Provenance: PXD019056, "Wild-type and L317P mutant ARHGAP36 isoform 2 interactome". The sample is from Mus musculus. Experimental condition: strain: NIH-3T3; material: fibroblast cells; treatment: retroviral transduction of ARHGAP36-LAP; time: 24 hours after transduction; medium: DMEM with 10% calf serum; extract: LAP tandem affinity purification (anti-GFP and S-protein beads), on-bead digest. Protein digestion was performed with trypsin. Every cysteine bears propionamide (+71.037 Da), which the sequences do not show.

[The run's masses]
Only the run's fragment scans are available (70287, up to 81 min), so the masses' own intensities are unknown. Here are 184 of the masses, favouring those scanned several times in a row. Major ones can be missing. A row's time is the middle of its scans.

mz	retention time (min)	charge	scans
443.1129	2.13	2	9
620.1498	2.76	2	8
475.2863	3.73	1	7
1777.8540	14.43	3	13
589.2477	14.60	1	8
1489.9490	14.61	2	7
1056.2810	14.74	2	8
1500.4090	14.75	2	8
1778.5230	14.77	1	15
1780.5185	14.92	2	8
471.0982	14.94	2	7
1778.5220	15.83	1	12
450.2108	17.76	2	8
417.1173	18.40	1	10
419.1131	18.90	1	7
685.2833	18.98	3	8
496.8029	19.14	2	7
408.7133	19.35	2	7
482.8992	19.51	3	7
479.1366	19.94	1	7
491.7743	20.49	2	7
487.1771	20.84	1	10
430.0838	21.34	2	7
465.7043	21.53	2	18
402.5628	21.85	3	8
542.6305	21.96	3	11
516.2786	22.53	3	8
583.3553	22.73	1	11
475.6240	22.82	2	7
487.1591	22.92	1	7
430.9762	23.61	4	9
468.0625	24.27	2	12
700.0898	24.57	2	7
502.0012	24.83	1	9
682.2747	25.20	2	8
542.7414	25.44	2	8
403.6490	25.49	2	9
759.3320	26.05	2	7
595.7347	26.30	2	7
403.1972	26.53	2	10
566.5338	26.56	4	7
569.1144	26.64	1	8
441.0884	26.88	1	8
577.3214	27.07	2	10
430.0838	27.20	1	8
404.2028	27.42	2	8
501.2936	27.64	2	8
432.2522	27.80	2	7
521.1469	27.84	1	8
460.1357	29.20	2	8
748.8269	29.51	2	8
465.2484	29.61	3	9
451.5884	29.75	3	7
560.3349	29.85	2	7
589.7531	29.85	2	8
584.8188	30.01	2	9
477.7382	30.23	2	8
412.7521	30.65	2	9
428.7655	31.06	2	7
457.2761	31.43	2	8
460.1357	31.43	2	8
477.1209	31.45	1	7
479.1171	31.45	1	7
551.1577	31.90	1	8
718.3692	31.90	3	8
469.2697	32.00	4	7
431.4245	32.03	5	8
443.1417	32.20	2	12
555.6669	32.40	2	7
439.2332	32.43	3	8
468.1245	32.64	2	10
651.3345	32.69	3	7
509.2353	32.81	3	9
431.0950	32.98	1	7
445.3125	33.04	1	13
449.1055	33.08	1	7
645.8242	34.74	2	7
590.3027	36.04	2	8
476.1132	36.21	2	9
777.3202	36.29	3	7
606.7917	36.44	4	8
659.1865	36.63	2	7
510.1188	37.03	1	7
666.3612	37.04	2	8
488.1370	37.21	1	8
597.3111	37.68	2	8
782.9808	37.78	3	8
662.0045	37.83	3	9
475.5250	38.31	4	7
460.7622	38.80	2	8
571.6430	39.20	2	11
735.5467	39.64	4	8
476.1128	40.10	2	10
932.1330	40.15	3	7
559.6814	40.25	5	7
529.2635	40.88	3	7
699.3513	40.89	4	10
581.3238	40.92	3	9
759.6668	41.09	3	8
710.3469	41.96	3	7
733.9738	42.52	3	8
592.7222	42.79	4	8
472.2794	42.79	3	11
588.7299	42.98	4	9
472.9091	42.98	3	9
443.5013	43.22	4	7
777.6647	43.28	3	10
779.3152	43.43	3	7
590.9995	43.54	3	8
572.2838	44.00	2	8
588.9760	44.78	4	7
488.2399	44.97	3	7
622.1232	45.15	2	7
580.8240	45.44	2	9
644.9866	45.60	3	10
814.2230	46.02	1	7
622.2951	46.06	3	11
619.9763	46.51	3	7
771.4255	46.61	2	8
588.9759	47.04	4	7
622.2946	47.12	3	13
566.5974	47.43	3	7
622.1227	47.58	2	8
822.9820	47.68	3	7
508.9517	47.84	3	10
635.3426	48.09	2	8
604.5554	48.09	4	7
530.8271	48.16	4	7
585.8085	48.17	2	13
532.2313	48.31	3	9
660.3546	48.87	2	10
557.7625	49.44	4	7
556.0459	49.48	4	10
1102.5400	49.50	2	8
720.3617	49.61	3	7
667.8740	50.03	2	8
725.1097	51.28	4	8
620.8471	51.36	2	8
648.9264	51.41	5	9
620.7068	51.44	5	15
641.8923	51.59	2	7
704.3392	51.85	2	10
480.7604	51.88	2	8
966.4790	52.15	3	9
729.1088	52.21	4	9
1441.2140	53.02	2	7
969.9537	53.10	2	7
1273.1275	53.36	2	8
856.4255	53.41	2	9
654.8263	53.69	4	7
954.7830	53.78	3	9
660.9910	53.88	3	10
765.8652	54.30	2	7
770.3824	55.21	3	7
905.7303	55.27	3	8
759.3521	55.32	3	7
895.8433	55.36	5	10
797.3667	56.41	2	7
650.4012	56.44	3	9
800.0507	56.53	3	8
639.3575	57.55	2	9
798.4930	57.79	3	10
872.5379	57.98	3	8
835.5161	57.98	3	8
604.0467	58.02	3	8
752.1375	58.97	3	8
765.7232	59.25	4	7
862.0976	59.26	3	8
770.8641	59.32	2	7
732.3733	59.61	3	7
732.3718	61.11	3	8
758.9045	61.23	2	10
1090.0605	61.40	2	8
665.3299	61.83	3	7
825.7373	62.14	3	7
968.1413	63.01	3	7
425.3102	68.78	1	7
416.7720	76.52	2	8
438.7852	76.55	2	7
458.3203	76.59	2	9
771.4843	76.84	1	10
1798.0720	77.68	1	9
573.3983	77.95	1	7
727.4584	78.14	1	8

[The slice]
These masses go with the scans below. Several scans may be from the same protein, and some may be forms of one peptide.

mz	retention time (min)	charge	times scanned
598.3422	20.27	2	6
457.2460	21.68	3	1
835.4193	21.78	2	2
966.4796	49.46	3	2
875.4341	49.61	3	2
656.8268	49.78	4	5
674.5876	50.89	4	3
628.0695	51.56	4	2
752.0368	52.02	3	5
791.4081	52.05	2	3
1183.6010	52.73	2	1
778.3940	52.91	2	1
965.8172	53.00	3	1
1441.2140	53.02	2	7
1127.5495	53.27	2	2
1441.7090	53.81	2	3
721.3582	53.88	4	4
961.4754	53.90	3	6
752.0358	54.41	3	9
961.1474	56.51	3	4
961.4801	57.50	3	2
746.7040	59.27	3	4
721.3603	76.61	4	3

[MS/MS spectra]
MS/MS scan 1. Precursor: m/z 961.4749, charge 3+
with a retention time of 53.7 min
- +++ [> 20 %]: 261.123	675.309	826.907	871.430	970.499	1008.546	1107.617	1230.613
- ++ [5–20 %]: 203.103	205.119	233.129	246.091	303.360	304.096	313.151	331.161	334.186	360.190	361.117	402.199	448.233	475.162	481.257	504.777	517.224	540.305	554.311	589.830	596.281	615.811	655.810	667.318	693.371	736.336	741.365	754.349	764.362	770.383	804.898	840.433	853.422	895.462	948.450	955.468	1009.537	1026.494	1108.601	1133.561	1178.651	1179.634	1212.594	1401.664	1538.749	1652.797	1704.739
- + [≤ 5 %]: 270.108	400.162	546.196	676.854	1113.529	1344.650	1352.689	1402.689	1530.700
Best candidate: TTQAN[Deamidated]KHIIVACEGNPYVPVHFDASV
Confidence in the match: high, 95%
Protein: Ribonuclease pancreatic (RNASE1, P61823, Bos taurus), a common contaminant
Labelled peaks:
* 203.10 = b2+
* 205.12 = y2+
* 233.13 = int. PY-CO
* 246.09 = int. AC
* 261.12 = int. PY
* 304.10 = int. CE
* 313.15 = b3-H2O+
* 331.16 = b3+
* 334.19 = int. PVH
* 360.19 = int. PYV
* 361.12 = int. CEG
* 400.16 = int. HFD
* 402.20 = b4+
* 448.23 = b8++
* 475.16 = int. CEGN
* 481.26 = int. PVHF
* 504.78 = b9++
* 517.22 = b5+
* 554.31 = b10++
* 589.83 = b11++
* 596.28 = int. PVHFD
* 615.81 = y11++
* 667.32 = int. PVHFDA
* 675.31 = y6+
* 676.85 = b12++
* 693.37 = int. PYVPVH
* 741.37 = b13++
* 764.36 = b7-H2O+
* 826.91 = b15++
* 853.42 = y8-H2O+
* 871.43 = y8+
* 895.46 = b8+
* 948.45 = b17-NH3++
* 955.47 = precursor-H2O+++
* 970.50 = y9+
* 1008.55 = b9+
* 1107.62 = b10+
* 1133.56 = y10+
* 1178.65 = b11+
* 1212.59 = y11-H2O+
* 1230.61 = y11+
* 1344.65 = y12+
* 1352.69 = b12+
* 1401.66 = y13+
* 1538.75 = b14+
* 1652.80 = b15+

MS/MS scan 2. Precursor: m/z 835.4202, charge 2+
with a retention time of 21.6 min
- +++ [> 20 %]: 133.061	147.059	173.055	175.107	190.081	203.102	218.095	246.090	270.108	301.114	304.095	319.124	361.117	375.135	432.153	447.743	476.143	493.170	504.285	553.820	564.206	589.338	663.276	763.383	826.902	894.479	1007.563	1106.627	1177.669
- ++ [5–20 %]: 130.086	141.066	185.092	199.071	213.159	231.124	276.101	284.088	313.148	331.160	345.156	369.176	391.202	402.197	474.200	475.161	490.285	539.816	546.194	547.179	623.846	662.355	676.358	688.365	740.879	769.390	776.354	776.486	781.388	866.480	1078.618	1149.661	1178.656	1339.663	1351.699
Compared with scan 1, this peptide measures about 1212.58 Da lighter. Shared peaks include that scan's b2+, b3+ and b4+.
Best candidate: TTQANKHIIVACEGN
Confidence in the match: very high, 99%
Protein: Ribonuclease pancreatic (RNASE1, P61823, Bos taurus), a common contaminant
Labelled peaks:
* 133.06 = y1+
* 173.06 = y2-NH3+
* 175.11 = a2+
* 185.09 = b2-H2O+
* 190.08 = y2+
* 203.10 = b2+
* 213.16 = int. IV
* 218.10 = int. AC-CO
* 246.09 = int. AC
* 276.10 = int. CE-CO
* 301.11 = y3-H2O+
* 304.10 = int. CE
* 313.15 = b3-H2O+
* 319.12 = y3+
* 331.16 = b3+
* 345.16 = int. VAC
* 361.12 = int. CEG
* 375.14 = int. ACE
* 391.20 = b7++
* 402.20 = b4+
* 432.15 = int. ACEG
* 447.74 = b8++
* 474.20 = int. VACE
* 475.16 = y4-H2O+
* 476.14 = y4-NH3+
* 493.17 = y4+
* 504.29 = b9++
* 546.19 = y5-H2O+
* 547.18 = y5-NH3+
* 553.82 = b10++
* 564.21 = y5+
* 589.34 = b11++
* 663.28 = y6+
* 676.36 = b12++
* 740.88 = b13++
* 763.38 = b7-H2O+
* 769.39 = b14++
* 776.35 = y7+
* 781.39 = b7+
* 826.90 = precursor-NH3++
* 866.48 = a8+
* 894.48 = b8+
* 1007.56 = b9+
* 1106.63 = b10+
* 1177.67 = b11+
* 1339.66 = y12+
* 1351.70 = b12+

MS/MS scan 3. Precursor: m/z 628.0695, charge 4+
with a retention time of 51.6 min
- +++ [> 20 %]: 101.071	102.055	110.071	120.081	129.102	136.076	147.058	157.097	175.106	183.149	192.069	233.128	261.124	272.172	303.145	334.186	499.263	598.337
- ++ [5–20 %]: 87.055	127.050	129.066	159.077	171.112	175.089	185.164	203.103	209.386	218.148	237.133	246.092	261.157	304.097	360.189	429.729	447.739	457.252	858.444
Best candidate: TTQANKHIIVACEGNPYVPVHF
Confidence in the match: high, 90%
Protein: Ribonuclease pancreatic (RNASE1, P61823, Bos taurus), a common contaminant
Labelled peaks:
* 87.06 = N immonium
* 101.07 = Q immonium
* 102.06 = E immonium
* 110.07 = H immonium
* 120.08 = F immonium
* 136.08 = Y immonium
* 171.11 = int. VA
* 175.11 = a2+
* 203.10 = b2+
* 233.13 = int. PY-CO
* 237.13 = int. VH
* 246.09 = int. AC
* 261.12 = int. PY
* 303.15 = y2+
* 304.10 = int. CE
* 334.19 = int. PVH
* 360.19 = int. PYV
* 429.73 = y7++
* 447.74 = b8++
* 499.26 = y4+
* 598.34 = y5+
* 858.44 = y7+

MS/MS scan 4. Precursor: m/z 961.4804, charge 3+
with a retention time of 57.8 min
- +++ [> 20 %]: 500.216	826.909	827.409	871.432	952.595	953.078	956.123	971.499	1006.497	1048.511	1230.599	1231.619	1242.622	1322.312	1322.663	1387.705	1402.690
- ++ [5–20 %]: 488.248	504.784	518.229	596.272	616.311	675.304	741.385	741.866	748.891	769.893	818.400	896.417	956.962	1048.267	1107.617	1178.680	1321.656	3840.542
The same precursor as scan 1, but 4 min later. Recurring here: scan 1's b9++, b10+, b15++, y6+, y8+ and y11+.
Best candidate: TTQAN[Deamidated]KHIIVACEGNPYVPVHFDASV
Confidence in the match: low, 55%
Alternatives: TTQ[Deamidated]ANKHIIVACEGNPYVPVHFDASV (very low, 35%)
Protein: Ribonuclease pancreatic (RNASE1, P61823, Bos taurus), a common contaminant
Labelled peaks under the best match:
* 504.78 = b9++
* 675.30 = y6+
* 741.39 = b13++
* 769.89 = b14++
* 818.40 = b15-NH3++
* 826.91 = b15++
* 827.41 = b15++ M+1
* 871.43 = y8+
* 956.96 = b17++
* 1006.50 = b18++
* 1107.62 = b10+
* 1230.60 = y11+

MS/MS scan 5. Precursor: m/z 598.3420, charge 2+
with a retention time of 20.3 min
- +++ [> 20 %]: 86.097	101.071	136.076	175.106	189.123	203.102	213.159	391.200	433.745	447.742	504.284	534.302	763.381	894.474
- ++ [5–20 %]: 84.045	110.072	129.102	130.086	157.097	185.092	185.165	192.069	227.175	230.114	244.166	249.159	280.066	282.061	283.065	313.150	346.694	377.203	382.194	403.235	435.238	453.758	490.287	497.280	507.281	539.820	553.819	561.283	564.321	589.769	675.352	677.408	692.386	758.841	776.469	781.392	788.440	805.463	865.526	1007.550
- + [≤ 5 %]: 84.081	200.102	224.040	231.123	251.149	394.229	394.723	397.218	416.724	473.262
Compared with scan 2, this peptide measures about 474.16 Da lighter. Recurring here: scan 2's b2+, b7+, b7++, b8+, b8++, b9++ and b10++. Shifted by that mass: that scan's y6+ to 189.12 (y2+ here), y12+ to 865.53 (y8+ here).
Best candidate: TTQANKHIIVA
Confidence in the match: very high, 99%
Protein: Ribonuclease pancreatic (RNASE1, P61823, Bos taurus), a common contaminant
Labelled peaks:
* 84.05 = Q-NH3 immonium
* 84.08 = K-NH3 immonium
* 86.10 = L/I immonium
* 101.07 = Q immonium
* 110.07 = H immonium
* 175.11 = a2+
* 185.09 = b2-H2O+
* 185.17 = int. IV-CO
* 189.12 = y2+
* 200.10 = int. QA
* 203.10 = b2+
* 213.16 = int. IV
* 227.18 = int. II
* 230.11 = int. TQ
* 251.15 = int. HI
* 313.15 = b3-H2O+
* 382.19 = b7-H2O++
* 391.20 = b7++
* 447.74 = b8++
* 504.28 = b9++
* 553.82 = b10++
* 763.38 = b7-H2O+
* 781.39 = b7+
* 865.53 = y8+
* 894.47 = b8+

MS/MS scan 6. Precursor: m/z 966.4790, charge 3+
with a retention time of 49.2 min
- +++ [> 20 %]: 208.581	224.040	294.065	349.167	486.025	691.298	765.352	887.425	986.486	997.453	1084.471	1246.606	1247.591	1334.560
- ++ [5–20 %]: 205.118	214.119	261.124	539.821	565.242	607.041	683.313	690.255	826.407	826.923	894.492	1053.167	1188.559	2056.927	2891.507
Best candidate: TTQANKHIIVACEGNPYVPVH[Oxidation]FDASV
Confidence in the match: very low, 35%
Protein: Ribonuclease pancreatic (RNASE1, P61823, Bos taurus), a common contaminant, if the peptide is right
Labelled peaks:
* 205.12 = y2+
* 683.31 = int. PVH[Oxidation]FDA
* 691.30 = y6+
* 765.35 = y14-NH3++
* 826.41 = b15++
* 887.43 = y8+
* 894.49 = b8+
* 986.49 = y9+
* 1246.61 = y11+

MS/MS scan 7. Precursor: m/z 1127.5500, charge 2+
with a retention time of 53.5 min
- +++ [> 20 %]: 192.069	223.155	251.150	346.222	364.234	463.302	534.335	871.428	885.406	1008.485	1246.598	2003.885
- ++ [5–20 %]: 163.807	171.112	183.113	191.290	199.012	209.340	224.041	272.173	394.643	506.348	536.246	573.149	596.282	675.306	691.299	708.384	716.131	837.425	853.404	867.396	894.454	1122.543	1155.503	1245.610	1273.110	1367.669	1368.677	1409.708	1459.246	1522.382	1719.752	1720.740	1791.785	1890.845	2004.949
Best candidate: HIIVACEGNP[Oxidation]YVPVHFDASV
Confidence in the match: low, 45%
Alternatives: HIIVACEGNPYVP[Oxidation]VHFDASV (very low, 20%); HIIVACEGNPYVPVH[Oxidation]FDASV (very low, 10%)
Protein: Ribonuclease pancreatic (RNASE1, P61823, Bos taurus), a common contaminant, if the peptide is right
Labelled peaks under the best match:
* 171.11 = int. VA
* 223.16 = a2+
* 251.15 = b2+
* 346.22 = b3-H2O+
* 364.23 = b3+
* 463.30 = b4+
* 534.34 = b5+
* 596.28 = int. PVHFD
* 675.31 = y6+
* 708.38 = b6+
* 837.43 = b7+
* 853.40 = y8-H2O+
* 871.43 = y8+
* 894.45 = b8+
* 1008.49 = b9+
* 1246.60 = y11+
* 1720.74 = y15+
* 1791.79 = y16+
* 1890.85 = y17+

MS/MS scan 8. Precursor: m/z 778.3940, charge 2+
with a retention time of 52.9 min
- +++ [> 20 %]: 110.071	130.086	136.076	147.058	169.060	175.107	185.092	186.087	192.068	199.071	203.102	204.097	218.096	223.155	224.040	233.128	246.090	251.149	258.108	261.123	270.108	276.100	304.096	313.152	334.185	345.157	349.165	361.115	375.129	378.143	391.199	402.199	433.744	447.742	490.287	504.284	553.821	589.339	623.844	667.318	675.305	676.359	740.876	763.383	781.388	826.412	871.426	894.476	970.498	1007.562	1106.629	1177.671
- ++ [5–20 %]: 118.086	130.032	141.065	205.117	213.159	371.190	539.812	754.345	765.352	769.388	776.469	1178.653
Relative to scan 2, this peptide measures about 114.05 Da lighter. Recurring here: scan 2's b9+, b9++, b10+, b10++, b11+, b11++, b12++ and b13++.
Best candidate: TTQANKHIIVACEG
Confidence in the match: very high, 99%
Protein: Ribonuclease pancreatic (RNASE1, P61823, Bos taurus), a common contaminant
Labelled peaks:
* 110.07 = H immonium
* 175.11 = a2+
* 185.09 = b2-H2O+
* 203.10 = b2+
* 313.15 = b3-H2O+
* 345.16 = int. VAC
* 361.12 = y3-H2O+
* 391.20 = b7++
* 402.20 = b4+
* 447.74 = b8++
* 504.28 = b9++
* 553.82 = b10++
* 589.34 = b11++
* 676.36 = b12++
* 740.88 = b13++
* 763.38 = b7-H2O+
* 769.39 = precursor-H2O++
* 781.39 = b7+
* 894.48 = b8+
* 1007.56 = b9+
* 1106.63 = b10+
* 1177.67 = b11+

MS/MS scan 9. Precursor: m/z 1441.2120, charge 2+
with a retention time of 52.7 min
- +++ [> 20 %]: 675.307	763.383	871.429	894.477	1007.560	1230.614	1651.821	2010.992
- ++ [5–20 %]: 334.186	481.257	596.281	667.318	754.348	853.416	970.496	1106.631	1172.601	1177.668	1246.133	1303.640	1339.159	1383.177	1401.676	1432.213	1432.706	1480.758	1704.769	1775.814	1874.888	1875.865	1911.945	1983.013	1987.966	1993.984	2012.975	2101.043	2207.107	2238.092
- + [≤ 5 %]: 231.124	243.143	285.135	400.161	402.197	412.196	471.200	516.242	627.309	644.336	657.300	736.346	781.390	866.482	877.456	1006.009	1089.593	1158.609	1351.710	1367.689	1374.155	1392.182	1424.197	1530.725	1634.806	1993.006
Compared with scan 1, the neutral mass is about 0.99 Da lighter. The peaks in common include scan 1's b4+, y6+, y8+, y9+, y11+ and y13+. Moved by the same mass: scan 1's b5+ to 516.24, b8+ to 894.48, b9+ to 1007.56, b10+ to 1106.63, b11+ to 1177.67.
Best candidate: TTQANKHIIVACEGNPYVPVHFDASV
Confidence in the match: very high, 99%
Protein: Ribonuclease pancreatic (RNASE1, P61823, Bos taurus), a common contaminant
Labelled peaks:
* 243.14 = int. NK
* 285.14 = int. HF
* 334.19 = int. PVH
* 400.16 = int. HFD
* 402.20 = b4+
* 471.20 = int. HFDA
* 481.26 = int. PVHF
* 516.24 = b5+
* 596.28 = int. PVHFD
* 627.31 = b6-NH3+
* 644.34 = b6+
* 657.30 = y6-H2O+
* 667.32 = int. PVHFDA
* 675.31 = y6+
* 763.38 = b7-H2O+
* 781.39 = b7+
* 853.42 = y8-H2O+
* 866.48 = a8+
* 871.43 = y8+
* 877.46 = b8-NH3+
* 894.48 = b8+
* 970.50 = y9+
* 1006.01 = b18++
* 1007.56 = b9+
* 1089.59 = b10-NH3+
* 1106.63 = b10+
* 1172.60 = b21++
* 1177.67 = b11+
* 1230.61 = y11+
* 1246.13 = b22++
* 1303.64 = b23++
* 1339.16 = b24++
* 1351.71 = b12+
* 1374.16 = b25-NH3++
* 1401.68 = y13+
* 1432.21 = precursor-H2O++
* 1432.71 = precursor-NH3++
* 1480.76 = b13+
* 1530.73 = y14+
* 1634.81 = b15-NH3+
* 1651.82 = b15+
* 1704.77 = y15+
* 1775.81 = y16+
* 1874.89 = y17+
* 1911.95 = b17+
* 1983.01 = a18+
* 1987.97 = y18+
* 1993.01 = b18-H2O+
* 1993.98 = b18-NH3+
* 2010.99 = b18+
* 2101.04 = y19+
* 2207.11 = b20+
* 2238.09 = y20+

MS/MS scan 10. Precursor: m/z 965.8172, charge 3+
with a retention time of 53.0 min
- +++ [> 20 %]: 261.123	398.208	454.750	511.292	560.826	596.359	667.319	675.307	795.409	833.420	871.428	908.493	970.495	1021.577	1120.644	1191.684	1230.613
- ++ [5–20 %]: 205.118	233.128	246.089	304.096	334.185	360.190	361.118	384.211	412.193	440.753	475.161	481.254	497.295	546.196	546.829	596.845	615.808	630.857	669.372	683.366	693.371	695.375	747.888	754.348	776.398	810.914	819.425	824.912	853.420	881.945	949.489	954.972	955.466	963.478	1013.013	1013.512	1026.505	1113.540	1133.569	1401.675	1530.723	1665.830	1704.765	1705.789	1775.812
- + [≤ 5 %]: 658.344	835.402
Compared with scan 9, the neutral mass is about 14.02 Da heavier. The peaks in common include that scan's y6+, y8+, y9+, y11+, y13+, y14+, y15+ and y16+. Shifted by that mass: scan 9's b6+ to 658.34, b7+ to 795.41, b8+ to 908.49, b9+ to 1021.58, b10+ to 1120.64.
Best candidate: TTQANK[Methyl]HIIVACEGNPYVPVHFDASV
Confidence in the match: moderate, 80%
Protein: Ribonuclease pancreatic (RNASE1, P61823, Bos taurus), a common contaminant, if the peptide is right
Labelled peaks:
* 205.12 = y2+
* 233.13 = int. PY-CO
* 246.09 = int. AC
* 261.12 = int. PY
* 304.10 = int. CE
* 334.19 = int. PVH
* 360.19 = int. PYV
* 361.12 = int. CEG
* 398.21 = b7++
* 454.75 = b8++
* 475.16 = int. CEGN
* 481.25 = int. PVHF
* 511.29 = b9++
* 560.83 = b10++
* 615.81 = y11++
* 658.34 = b6+
* 667.32 = int. PVHFDA
* 675.31 = y6+
* 683.37 = b12++
* 693.37 = int. PYVPVH
* 747.89 = b13++
* 776.40 = b14++
* 795.41 = b7+
* 824.91 = b15-NH3++
* 833.42 = b15++
* 853.42 = y8-H2O+
* 871.43 = y8+
* 881.95 = b16++
* 908.49 = b8+
* 954.97 = b17-NH3++
* 955.47 = b17-NH3++ M+1
* 963.48 = b17++
* 970.50 = y9+
* 1013.01 = b18++
* 1013.51 = b18++ M+1
* 1021.58 = b9+
* 1120.64 = b10+
* 1133.57 = y10+
* 1191.68 = b11+
* 1230.61 = y11+
* 1401.68 = y13+
* 1530.72 = y14+
* 1665.83 = b15+
* 1704.77 = y15+
* 1775.81 = y16+

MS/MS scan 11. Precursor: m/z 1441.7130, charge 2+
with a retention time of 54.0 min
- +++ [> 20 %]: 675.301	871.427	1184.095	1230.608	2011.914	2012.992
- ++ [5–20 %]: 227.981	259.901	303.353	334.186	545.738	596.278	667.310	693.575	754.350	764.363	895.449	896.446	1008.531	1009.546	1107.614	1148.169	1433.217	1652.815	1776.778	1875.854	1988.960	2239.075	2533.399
Best candidate: TTQAN[Deamidated]KHIIVACEGNPYVPVHFDASV
Confidence in the match: very low, 35%
Alternatives: TTQ[Deamidated]ANKHIIVACEGNPYVPVHFDASV (very low, 15%)
Protein: Ribonuclease pancreatic (RNASE1, P61823, Bos taurus), a common contaminant, if the peptide is right
Labelled peaks under the best match:
* 334.19 = int. PVH
* 596.28 = int. PVHFD
* 675.30 = y6+
* 764.36 = b7-H2O+
* 871.43 = y8+
* 895.45 = b8+
* 1008.53 = b9+
* 1107.61 = b10+
* 1230.61 = y11+
* 1433.22 = precursor-NH3++
* 1652.82 = b15+

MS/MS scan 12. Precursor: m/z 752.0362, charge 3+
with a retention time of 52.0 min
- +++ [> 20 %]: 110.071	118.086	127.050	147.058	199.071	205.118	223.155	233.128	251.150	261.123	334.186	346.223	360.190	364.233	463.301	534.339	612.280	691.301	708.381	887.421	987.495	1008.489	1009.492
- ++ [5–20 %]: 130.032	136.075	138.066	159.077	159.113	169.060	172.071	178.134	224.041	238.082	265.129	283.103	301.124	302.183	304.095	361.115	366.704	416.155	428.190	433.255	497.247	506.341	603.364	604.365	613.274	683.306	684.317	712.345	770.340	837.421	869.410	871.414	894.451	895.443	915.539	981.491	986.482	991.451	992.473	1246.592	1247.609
Best candidate: HIIVACEGNPYVPVH[Oxidation]FDASV
Confidence in the match: moderate, 70%
Protein: Ribonuclease pancreatic (RNASE1, P61823, Bos taurus), a common contaminant, if the peptide is right
Labelled peaks:
* 110.07 = H immonium
* 118.09 = y1+
* 136.08 = Y immonium
* 159.08 = int. AS
* 172.07 = int. GN
* 205.12 = y2+
* 223.16 = a2+
* 233.13 = int. PY-CO
* 251.15 = b2+
* 261.12 = int. PY
* 304.10 = int. CE
* 346.22 = b3-H2O+
* 360.19 = int. PYV
* 361.12 = int. CEG
* 364.23 = b3+
* 416.16 = int. H[Oxidation]FD
* 463.30 = b4+
* 497.25 = int. PVH[Oxidation]F
* 506.34 = a5+
* 534.34 = b5+
* 691.30 = y6+
* 708.38 = b6+
* 837.42 = b7+
* 869.41 = y8-H2O+
* 887.42 = y8+
* 894.45 = b8+
* 986.48 = y9+
* 991.45 = b9-NH3+
* 1008.49 = b9+
* 1246.59 = y11+

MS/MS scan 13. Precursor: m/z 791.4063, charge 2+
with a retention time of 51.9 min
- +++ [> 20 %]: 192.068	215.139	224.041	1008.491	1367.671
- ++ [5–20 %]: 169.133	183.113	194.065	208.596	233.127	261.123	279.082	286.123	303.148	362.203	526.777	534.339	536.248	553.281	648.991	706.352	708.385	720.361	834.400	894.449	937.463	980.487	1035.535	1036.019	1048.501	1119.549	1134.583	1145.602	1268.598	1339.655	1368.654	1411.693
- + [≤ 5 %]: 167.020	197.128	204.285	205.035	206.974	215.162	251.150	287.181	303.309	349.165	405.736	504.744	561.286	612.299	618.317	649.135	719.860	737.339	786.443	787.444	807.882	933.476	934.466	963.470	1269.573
Best candidate: HIIVACEGNPYVPV
Confidence in the match: very high, 99%
Protein: Ribonuclease pancreatic (RNASE1, P61823, Bos taurus), a common contaminant
Labelled peaks:
* 197.13 = y2-H2O+
* 215.14 = y2+
* 251.15 = b2+
* 534.34 = b5+
* 553.28 = b10++
* 708.39 = b6+
* 894.45 = b8+
* 1008.49 = b9+
* 1268.60 = b11+
* 1367.67 = b12+

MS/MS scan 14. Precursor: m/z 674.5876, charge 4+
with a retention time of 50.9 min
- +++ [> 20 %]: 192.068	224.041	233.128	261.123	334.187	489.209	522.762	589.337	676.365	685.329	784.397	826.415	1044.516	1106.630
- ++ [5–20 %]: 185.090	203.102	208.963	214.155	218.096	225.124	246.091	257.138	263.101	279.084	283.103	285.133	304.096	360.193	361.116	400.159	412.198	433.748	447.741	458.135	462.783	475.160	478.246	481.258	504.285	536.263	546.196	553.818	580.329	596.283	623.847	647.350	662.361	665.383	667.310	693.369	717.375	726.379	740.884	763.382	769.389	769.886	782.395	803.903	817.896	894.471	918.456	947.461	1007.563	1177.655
Compared with scan 3, this peptide measures about 186.07 Da heavier. Shared peaks include scan 3's b2+ and b8++. Shifted by that mass, divided by the ion's charge: scan 3's y2+ to 489.21 (y4+ here), y4+ to 685.33 (y6+ here), y5+ to 784.40 (y7+ here), y7+ to 1044.52 (y9+ here), y7++ to 522.76 (y9++ here).
Best candidate: TTQANKHIIVACEGNPYVPVHFDA
Confidence in the match: very high, 99%
Protein: Ribonuclease pancreatic (RNASE1, P61823, Bos taurus), a common contaminant
Labelled peaks:
* 185.09 = b2-H2O+
* 203.10 = b2+
* 218.10 = int. AC-CO
* 233.13 = int. PY-CO
* 246.09 = int. AC
* 257.14 = int. HF-CO
* 261.12 = int. PY
* 263.10 = int. FD
* 285.13 = int. HF
* 304.10 = int. CE
* 334.19 = int. PVH
* 360.19 = int. PYV
* 361.12 = int. CEG
* 400.16 = int. HFD
* 447.74 = b8++
* 475.16 = int. CEGN
* 481.26 = int. PVHF
* 489.21 = y4+
* 504.29 = b9++
* 522.76 = y9++
* 553.82 = b10++
* 580.33 = b11-H2O++
* 589.34 = b11++
* 596.28 = int. PVHFD
* 676.37 = b12++
* 685.33 = y6+
* 693.37 = int. PYVPVH
* 740.88 = b13++
* 763.38 = b7-H2O+
* 769.39 = b14++
* 769.89 = b14++ M+1
* 784.40 = y7+
* 817.90 = b15-NH3++
* 826.42 = b15++
* 894.47 = b8+
* 947.46 = y8+
* 1007.56 = b9+
* 1044.52 = y9+
* 1106.63 = b10+

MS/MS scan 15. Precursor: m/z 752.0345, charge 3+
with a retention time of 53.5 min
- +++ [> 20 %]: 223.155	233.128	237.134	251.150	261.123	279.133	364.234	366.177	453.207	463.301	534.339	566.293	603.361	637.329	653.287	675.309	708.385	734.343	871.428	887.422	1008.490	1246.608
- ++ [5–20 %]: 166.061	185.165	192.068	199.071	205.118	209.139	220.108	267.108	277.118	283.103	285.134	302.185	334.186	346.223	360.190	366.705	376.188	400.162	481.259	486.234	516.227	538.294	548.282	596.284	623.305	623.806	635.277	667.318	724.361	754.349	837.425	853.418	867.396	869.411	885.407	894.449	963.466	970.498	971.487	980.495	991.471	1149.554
Compared with scan 9, this peptide measures about 627.33 Da lighter. The peaks in common include that scan's y6+, y8+ and y9+.
Best candidate: HIIVACEGNP[Oxidation]YVPVHFDASV
Confidence in the match: low, 55%
Alternatives: HIIVACEGNPYVP[Oxidation]VHFDASV (very low, 5%)
Protein: Ribonuclease pancreatic (RNASE1, P61823, Bos taurus), a common contaminant, if the peptide is right
Labelled peaks under the best match:
* 205.12 = y2+
* 223.16 = a2+
* 251.15 = b2+
* 334.19 = int. PVH
* 346.22 = b3-H2O+
* 360.19 = int. YVP
* 364.23 = b3+
* 376.19 = int. P[Oxidation]YV
* 400.16 = int. HFD
* 463.30 = b4+
* 534.34 = b5+
* 596.28 = int. PVHFD
* 623.81 = y11++
* 667.32 = int. PVHFDA
* 675.31 = y6+
* 708.39 = b6+
* 837.43 = b7+
* 853.42 = y8-H2O+
* 871.43 = y8+
* 894.45 = b8+
* 970.50 = y9+
* 980.50 = a9+
* 991.47 = b9-NH3+
* 1008.49 = b9+
* 1246.61 = y11+

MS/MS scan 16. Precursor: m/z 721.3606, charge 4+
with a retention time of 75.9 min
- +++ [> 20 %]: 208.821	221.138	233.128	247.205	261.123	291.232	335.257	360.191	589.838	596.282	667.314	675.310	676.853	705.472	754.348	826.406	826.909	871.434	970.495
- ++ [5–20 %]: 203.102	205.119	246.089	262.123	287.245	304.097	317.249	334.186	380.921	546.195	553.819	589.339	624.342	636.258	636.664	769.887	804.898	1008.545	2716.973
The same neutral mass as scan 1, at another charge, but 22 min later. Shared peaks include that scan's b9+, b11++, b12++, b15++, y2+, y6+, y8+ and y9+.
Best candidate: TTQAN[Deamidated]KHIIVACEGNPYVPVHFDASV
Confidence in the match: low, 50%
Alternatives: TTQ[Deamidated]ANKHIIVACEGNPYVPVHFDASV (very low, 30%)
Protein: Ribonuclease pancreatic (RNASE1, P61823, Bos taurus), a common contaminant, if the peptide is right
Labelled peaks under the best match:
* 203.10 = b2+
* 205.12 = y2+
* 334.19 = int. PVH
* 360.19 = int. PYV
* 589.84 = b11++
* 596.28 = int. PVHFD
* 675.31 = y6+
* 676.85 = b12++
* 769.89 = b14++
* 826.91 = b15++
* 871.43 = y8+
* 970.50 = y9+
* 1008.55 = b9+

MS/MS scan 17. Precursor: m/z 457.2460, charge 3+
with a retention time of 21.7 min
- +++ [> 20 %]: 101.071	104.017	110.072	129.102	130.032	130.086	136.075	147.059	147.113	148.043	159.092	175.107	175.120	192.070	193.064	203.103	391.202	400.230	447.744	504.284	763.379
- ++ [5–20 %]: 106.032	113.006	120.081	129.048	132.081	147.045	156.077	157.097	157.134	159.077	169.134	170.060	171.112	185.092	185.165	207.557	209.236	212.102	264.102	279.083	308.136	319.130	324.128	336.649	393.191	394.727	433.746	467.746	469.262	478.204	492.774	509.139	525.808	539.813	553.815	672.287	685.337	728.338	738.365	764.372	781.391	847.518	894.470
Relative to scan 5, the neutral mass is about 174.05 Da heavier. The peaks in common include scan 5's b2+, b7+, b7++, b8+, b8++, b9++ and b10++.
Best candidate: TTQANKHIIVAC
Confidence in the match: very high, 99%
Protein: Ribonuclease pancreatic (RNASE1, P61823, Bos taurus), a common contaminant
Labelled peaks:
* 101.07 = Q immonium
* 110.07 = H immonium
* 175.11 = a2+
* 185.09 = b2-H2O+
* 193.06 = y1+
* 203.10 = b2+
* 264.10 = y2+
* 391.20 = b7++
* 447.74 = b8++
* 504.28 = b9++
* 553.82 = b10++
* 763.38 = b7-H2O+
* 764.37 = b7-NH3+
* 781.39 = b7+
* 894.47 = b8+

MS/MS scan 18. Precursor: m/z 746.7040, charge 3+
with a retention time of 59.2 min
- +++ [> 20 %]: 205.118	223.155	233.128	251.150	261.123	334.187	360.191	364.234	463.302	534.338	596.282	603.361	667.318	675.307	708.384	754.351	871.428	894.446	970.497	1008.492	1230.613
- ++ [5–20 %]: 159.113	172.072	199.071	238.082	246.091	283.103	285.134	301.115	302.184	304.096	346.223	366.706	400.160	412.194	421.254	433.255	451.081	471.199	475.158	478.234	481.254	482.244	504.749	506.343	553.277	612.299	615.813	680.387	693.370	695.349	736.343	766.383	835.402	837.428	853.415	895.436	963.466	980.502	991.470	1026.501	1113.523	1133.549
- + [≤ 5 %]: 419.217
Relative to scan 9, the neutral mass is about 643.32 Da lighter. Shared peaks include scan 9's y6+, y8+, y9+ and y11+. Moved by the same mass: that scan's b8+ to 251.15 (b2+ here), b9+ to 364.23 (b3+ here), b10+ to 463.30 (b4+ here), b11+ to 534.34 (b5+ here), b12+ to 708.38 (b6+ here).
Best candidate: HIIVACEGNPYVPVHFDASV
Confidence in the match: very high, 99%
Protein: Ribonuclease pancreatic (RNASE1, P61823, Bos taurus), a common contaminant
Labelled peaks:
* 172.07 = int. GN
* 205.12 = y2+
* 223.16 = a2+
* 233.13 = int. PY-CO
* 246.09 = int. AC
* 251.15 = b2+
* 261.12 = int. PY
* 283.10 = int. EGN-H2O
* 285.13 = int. HF
* 301.12 = int. EGN
* 304.10 = int. CE
* 334.19 = int. PVH
* 346.22 = b3-H2O+
* 360.19 = int. PYV
* 364.23 = b3+
* 400.16 = int. HFD
* 419.22 = b7++
* 433.26 = int. VPVH
* 463.30 = b4+
* 471.20 = int. HFDA
* 475.16 = int. CEGN
* 481.25 = int. PVHF
* 504.75 = b9++
* 506.34 = a5+
* 534.34 = b5+
* 553.28 = b10++
* 596.28 = int. PVHFD
* 615.81 = y11++
* 667.32 = int. PVHFDA
* 675.31 = y6+
* 680.39 = a6+
* 693.37 = int. PYVPVH
* 708.38 = b6+
* 837.43 = b7+
* 853.42 = y8-H2O+
* 871.43 = y8+
* 894.45 = b8+
* 970.50 = y9+
* 980.50 = a9+
* 991.47 = b9-NH3+
* 1008.49 = b9+
* 1230.61 = y11+

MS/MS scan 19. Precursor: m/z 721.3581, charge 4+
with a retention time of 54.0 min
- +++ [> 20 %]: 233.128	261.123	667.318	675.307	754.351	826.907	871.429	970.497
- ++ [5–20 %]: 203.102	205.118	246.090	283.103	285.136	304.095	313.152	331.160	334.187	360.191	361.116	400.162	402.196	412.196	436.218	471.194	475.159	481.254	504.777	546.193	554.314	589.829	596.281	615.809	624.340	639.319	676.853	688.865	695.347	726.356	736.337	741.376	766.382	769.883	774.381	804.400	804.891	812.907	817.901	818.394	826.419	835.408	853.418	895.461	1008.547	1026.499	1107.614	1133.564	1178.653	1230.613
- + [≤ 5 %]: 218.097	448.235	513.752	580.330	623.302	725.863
The same neutral mass as scan 1, at another charge and at about the same time. Recurring here: that scan's b15++, y2+, y6+, y8+, y9+, y10+, y11+ and y11++.
Best candidate: TTQAN[Deamidated]KHIIVACEGNPYVPVHFDASV
Confidence in the match: high, 95%
Protein: Ribonuclease pancreatic (RNASE1, P61823, Bos taurus), a common contaminant
Labelled peaks:
* 203.10 = b2+
* 205.12 = y2+
* 218.10 = int. AC-CO
* 233.13 = int. PY-CO
* 246.09 = int. AC
* 261.12 = int. PY
* 285.14 = int. HF
* 304.10 = int. CE
* 313.15 = b3-H2O+
* 331.16 = b3+
* 334.19 = int. PVH
* 360.19 = int. PYV
* 361.12 = int. CEG
* 400.16 = int. HFD
* 402.20 = b4+
* 436.22 = y8++
* 448.24 = b8++
* 475.16 = int. CEGN
* 481.25 = int. PVHF
* 504.78 = b9++
* 554.31 = b10++
* 589.83 = b11++
* 596.28 = int. PVHFD
* 615.81 = y11++
* 667.32 = int. PVHFDA
* 675.31 = y6+
* 676.85 = b12++
* 741.38 = b13++
* 769.88 = b14++
* 774.38 = y7+
* 817.90 = b15-H2O++
* 818.39 = b15-NH3++
* 826.91 = b15++
* 853.42 = y8-H2O+
* 871.43 = y8+
* 895.46 = b8+
* 970.50 = y9+
* 1008.55 = b9+
* 1107.61 = b10+
* 1133.56 = y10+
* 1178.65 = b11+
* 1230.61 = y11+

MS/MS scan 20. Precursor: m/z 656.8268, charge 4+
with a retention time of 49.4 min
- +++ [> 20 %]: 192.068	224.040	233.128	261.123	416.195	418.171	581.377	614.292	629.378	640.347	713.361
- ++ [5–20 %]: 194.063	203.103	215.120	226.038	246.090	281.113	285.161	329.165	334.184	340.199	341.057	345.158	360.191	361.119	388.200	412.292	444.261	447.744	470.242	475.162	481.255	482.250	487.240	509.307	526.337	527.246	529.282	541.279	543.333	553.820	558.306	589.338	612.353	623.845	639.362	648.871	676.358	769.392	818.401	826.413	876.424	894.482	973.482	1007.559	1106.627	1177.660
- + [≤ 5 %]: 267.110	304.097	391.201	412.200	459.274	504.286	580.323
Relative to scan 14, the neutral mass is about 71.04 Da lighter. The peaks in common include that scan's b9+, b9++, b10+, b10++, b11++, b12++, b14++ and b15++. Moved by the same mass: scan 14's y4+ to 418.17 (y3+ here), y6+ to 614.29 (y5+ here), y7+ to 713.36 (y6+ here), y8+ to 876.42 (y7+ here), y9+ to 973.48 (y8+ here).
Best candidate: TTQANKHIIVACEGNPYVPVHFD
Confidence in the match: very high, 99%
Protein: Ribonuclease pancreatic (RNASE1, P61823, Bos taurus), a common contaminant
Labelled peaks:
* 203.10 = b2+
* 281.11 = y2+
* 334.18 = int. PVH
* 345.16 = int. VAC
* 360.19 = int. PYV
* 361.12 = int. CEG
* 391.20 = b7++
* 418.17 = y3+
* 447.74 = b8++
* 475.16 = int. CEGN
* 481.26 = int. PVHF
* 487.24 = y8++
* 504.29 = b9++
* 553.82 = b10++
* 580.32 = b11-H2O++
* 589.34 = b11++
* 614.29 = y5+
* 676.36 = b12++
* 713.36 = y6+
* 769.39 = b14++
* 826.41 = b15++
* 876.42 = y7+
* 894.48 = b8+
* 973.48 = y8+
* 1007.56 = b9+
* 1106.63 = b10+
* 1177.66 = b11+

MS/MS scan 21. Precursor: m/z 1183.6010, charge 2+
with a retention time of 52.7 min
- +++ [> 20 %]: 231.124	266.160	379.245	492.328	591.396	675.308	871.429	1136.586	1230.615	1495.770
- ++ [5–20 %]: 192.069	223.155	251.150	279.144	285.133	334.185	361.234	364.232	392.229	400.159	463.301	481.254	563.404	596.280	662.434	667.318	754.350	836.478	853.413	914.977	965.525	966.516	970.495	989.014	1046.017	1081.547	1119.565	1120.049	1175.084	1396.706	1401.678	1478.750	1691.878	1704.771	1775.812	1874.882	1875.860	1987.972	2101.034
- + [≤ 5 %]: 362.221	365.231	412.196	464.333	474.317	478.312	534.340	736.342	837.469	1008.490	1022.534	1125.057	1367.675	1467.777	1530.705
Relative to scan 18, this peptide measures about 128.10 Da heavier. Shared peaks include that scan's y6+, y8+, y9+ and y11+. Moved by the same mass: that scan's b2+ to 379.25 (b3+ here), b3+ to 492.33 (b4+ here), b4+ to 591.40 (b5+ here), b5+ to 662.43 (b6+ here), b6+ to 836.48 (b7+ here).
Best candidate: KHIIVACEGNPYVPVHFDASV
Confidence in the match: very high, 99%
Protein: Ribonuclease pancreatic (RNASE1, P61823, Bos taurus), a common contaminant
Labelled peaks:
* 223.16 = int. HI-CO
* 251.15 = int. HI
* 266.16 = b2+
* 285.13 = int. HF
* 334.19 = int. PVH
* 361.23 = b3-H2O+
* 362.22 = b3-NH3+
* 364.23 = int. HII
* 379.25 = b3+
* 400.16 = int. HFD
* 463.30 = int. HIIV
* 464.33 = a4+
* 474.32 = b4-H2O+
* 481.25 = int. PVHF
* 492.33 = b4+
* 563.40 = a5+
* 591.40 = b5+
* 596.28 = int. PVHFD
* 662.43 = b6+
* 667.32 = int. PVHFDA
* 675.31 = y6+
* 836.48 = b7+
* 853.41 = y8-H2O+
* 871.43 = y8+
* 914.98 = b16++
* 965.53 = b8+
* 970.50 = y9+
* 1022.53 = b9+
* 1046.02 = b18++
* 1081.55 = b19++
* 1119.57 = y20++
* 1125.06 = b20++
* 1136.59 = b10+
* 1175.08 = precursor-NH3++
* 1230.62 = y11+
* 1396.71 = b12+
* 1401.68 = y13+
* 1467.78 = a13+
* 1478.75 = b13-NH3+
* 1495.77 = b13+
* 1530.71 = y14+
* 1691.88 = b15+
* 1704.77 = y15+
* 1775.81 = y16+
* 1874.88 = y17+
* 1987.97 = y18+
* 2101.03 = y19+

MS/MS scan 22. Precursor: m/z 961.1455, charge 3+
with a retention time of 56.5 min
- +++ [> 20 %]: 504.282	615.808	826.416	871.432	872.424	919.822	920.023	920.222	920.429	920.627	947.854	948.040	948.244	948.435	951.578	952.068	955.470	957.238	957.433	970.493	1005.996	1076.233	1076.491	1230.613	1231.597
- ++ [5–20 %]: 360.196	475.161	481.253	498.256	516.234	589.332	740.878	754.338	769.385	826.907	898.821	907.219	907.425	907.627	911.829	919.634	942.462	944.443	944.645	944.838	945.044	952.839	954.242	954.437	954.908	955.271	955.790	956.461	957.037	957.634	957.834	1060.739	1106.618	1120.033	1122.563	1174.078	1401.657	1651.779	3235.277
Same neutral mass as scan 9, at another charge, but 4 min later. Recurring here: that scan's b5+, b10+, b18++, y8+, y9+, y11+ and y13+.
Best candidate: TTQANKHIIVACEGNPYVPVHFDASV
Confidence in the match: high, 90%
Protein: Ribonuclease pancreatic (RNASE1, P61823, Bos taurus), a common contaminant
Labelled peaks:
* 481.25 = int. PVHF
* 504.28 = b9++
* 516.23 = b5+
* 589.33 = b11++
* 615.81 = y11++
* 740.88 = b13++
* 769.39 = b14++
* 826.42 = b15++
* 871.43 = y8+
* 955.47 = precursor-NH3+++
* 956.46 = b17++
* 970.49 = y9+
* 1006.00 = b18++
* 1106.62 = b10+
* 1230.61 = y11+
* 1231.60 = y22-H2O++
* 1401.66 = y13+
* 1651.78 = b15+

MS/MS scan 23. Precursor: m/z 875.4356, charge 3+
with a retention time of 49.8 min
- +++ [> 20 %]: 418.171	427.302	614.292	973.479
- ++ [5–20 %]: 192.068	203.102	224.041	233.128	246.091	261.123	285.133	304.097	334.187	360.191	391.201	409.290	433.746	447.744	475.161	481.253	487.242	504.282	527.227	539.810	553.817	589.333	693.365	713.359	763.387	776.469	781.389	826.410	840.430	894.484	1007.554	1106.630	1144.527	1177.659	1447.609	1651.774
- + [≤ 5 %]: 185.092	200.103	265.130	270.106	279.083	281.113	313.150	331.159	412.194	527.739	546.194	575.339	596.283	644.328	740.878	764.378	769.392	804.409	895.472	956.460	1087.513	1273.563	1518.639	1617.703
The same neutral mass as scan 20, in a different charge state and at about the same time. The peaks in common include that scan's b14++, b15++, y2+, y3+, y5+, y6+, y8+ and y8++.
Best candidate: TTQANKHIIVACEGNPYVPVHFD
Confidence in the match: very high, 99%
Protein: Ribonuclease pancreatic (RNASE1, P61823, Bos taurus), a common contaminant
Labelled peaks:
* 185.09 = b2-H2O+
* 200.10 = int. QA
* 203.10 = b2+
* 233.13 = int. PY-CO
* 246.09 = int. AC
* 261.12 = int. PY
* 281.11 = y2+
* 285.13 = int. HF
* 304.10 = int. CE
* 313.15 = b3-H2O+
* 331.16 = b3+
* 334.19 = int. PVH
* 360.19 = int. PYV
* 391.20 = b7++
* 418.17 = y3+
* 447.74 = b8++
* 475.16 = int. CEGN
* 481.25 = int. PVHF
* 487.24 = y8++
* 504.28 = b9++
* 553.82 = b10++
* 589.33 = b11++
* 596.28 = y5-H2O+
* 614.29 = y5+
* 644.33 = b6+
* 693.37 = int. PYVPVH
* 713.36 = y6+
* 740.88 = b13++
* 763.39 = b7-H2O+
* 764.38 = b7-NH3+
* 769.39 = b14++
* 781.39 = b7+
* 826.41 = b15++
* 894.48 = b8+
* 956.46 = b17++
* 973.48 = y8+
* 1007.55 = b9+
* 1087.51 = y9+
* 1106.63 = b10+
* 1144.53 = y10+
* 1177.66 = b11+
* 1273.56 = y11+
* 1447.61 = y12+
* 1518.64 = y13+
* 1617.70 = y14+

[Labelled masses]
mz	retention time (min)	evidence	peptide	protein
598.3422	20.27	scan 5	TTQANKHIIVA	RNASE1 of Bos taurus, a contaminant
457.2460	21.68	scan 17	TTQANKHIIVAC	RNASE1 of Bos taurus, a contaminant
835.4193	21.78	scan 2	TTQANKHIIVACEGN	RNASE1 of Bos taurus, a contaminant
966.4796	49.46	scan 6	TTQANKHIIVACEGNPYVPVH[Oxidation]FDASV (only a guess)	RNASE1 of Bos taurus, a contaminant, if the peptide is right
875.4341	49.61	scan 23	TTQANKHIIVACEGNPYVPVHFD	RNASE1 of Bos taurus, a contaminant
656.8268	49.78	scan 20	TTQANKHIIVACEGNPYVPVHFD	RNASE1 of Bos taurus, a contaminant
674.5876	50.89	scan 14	TTQANKHIIVACEGNPYVPVHFDA	RNASE1 of Bos taurus, a contaminant
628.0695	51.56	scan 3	TTQANKHIIVACEGNPYVPVHF	RNASE1 of Bos taurus, a contaminant
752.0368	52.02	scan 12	HIIVACEGNPYVPVH[Oxidation]FDASV (uncertain)	RNASE1 of Bos taurus, a contaminant, if the peptide is right
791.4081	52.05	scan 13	HIIVACEGNPYVPV	RNASE1 of Bos taurus, a contaminant
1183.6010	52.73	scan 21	KHIIVACEGNPYVPVHFDASV	RNASE1 of Bos taurus, a contaminant
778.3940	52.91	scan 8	TTQANKHIIVACEG	RNASE1 of Bos taurus, a contaminant
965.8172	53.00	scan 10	TTQANK[Methyl]HIIVACEGNPYVPVHFDASV (uncertain)	RNASE1 of Bos taurus, a contaminant, if the peptide is right
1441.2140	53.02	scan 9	TTQANKHIIVACEGNPYVPVHFDASV	RNASE1 of Bos taurus, a contaminant
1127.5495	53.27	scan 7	HIIVACEGNP[Oxidation]YVPVHFDASV (only a guess)	RNASE1 of Bos taurus, a contaminant, if the peptide is right
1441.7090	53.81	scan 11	TTQAN[Deamidated]KHIIVACEGNPYVPVHFDASV (only a guess)	RNASE1 of Bos taurus, a contaminant, if the peptide is right
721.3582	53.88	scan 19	TTQAN[Deamidated]KHIIVACEGNPYVPVHFDASV	RNASE1 of Bos taurus, a contaminant
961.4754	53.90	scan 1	TTQAN[Deamidated]KHIIVACEGNPYVPVHFDASV	RNASE1 of Bos taurus, a contaminant
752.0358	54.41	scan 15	HIIVACEGNP[Oxidation]YVPVHFDASV (uncertain)	RNASE1 of Bos taurus, a contaminant, if the peptide is right
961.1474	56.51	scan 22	TTQANKHIIVACEGNPYVPVHFDASV	RNASE1 of Bos taurus, a contaminant
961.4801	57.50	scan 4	TTQAN[Deamidated]KHIIVACEGNPYVPVHFDASV (site uncertain)	RNASE1 of Bos taurus, a contaminant
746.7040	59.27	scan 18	HIIVACEGNPYVPVHFDASV	RNASE1 of Bos taurus, a contaminant
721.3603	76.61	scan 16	TTQAN[Deamidated]KHIIVACEGNPYVPVHFDASV (uncertain)	RNASE1 of Bos taurus, a contaminant, if the peptide is right

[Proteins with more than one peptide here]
- Scans 1, 2, 3, 4, 5, 8, 9, 13, 14, 17, 18, 19, 20, 21, 22 and 23: 11 peptides of Ribonuclease pancreatic (RNASE1, P61823, Bos taurus), a common contaminant. These scans cover residues 125-150 of its 150 residues. Scans 6, 7, 10, 11, 12, 15 and 16 may belong here too.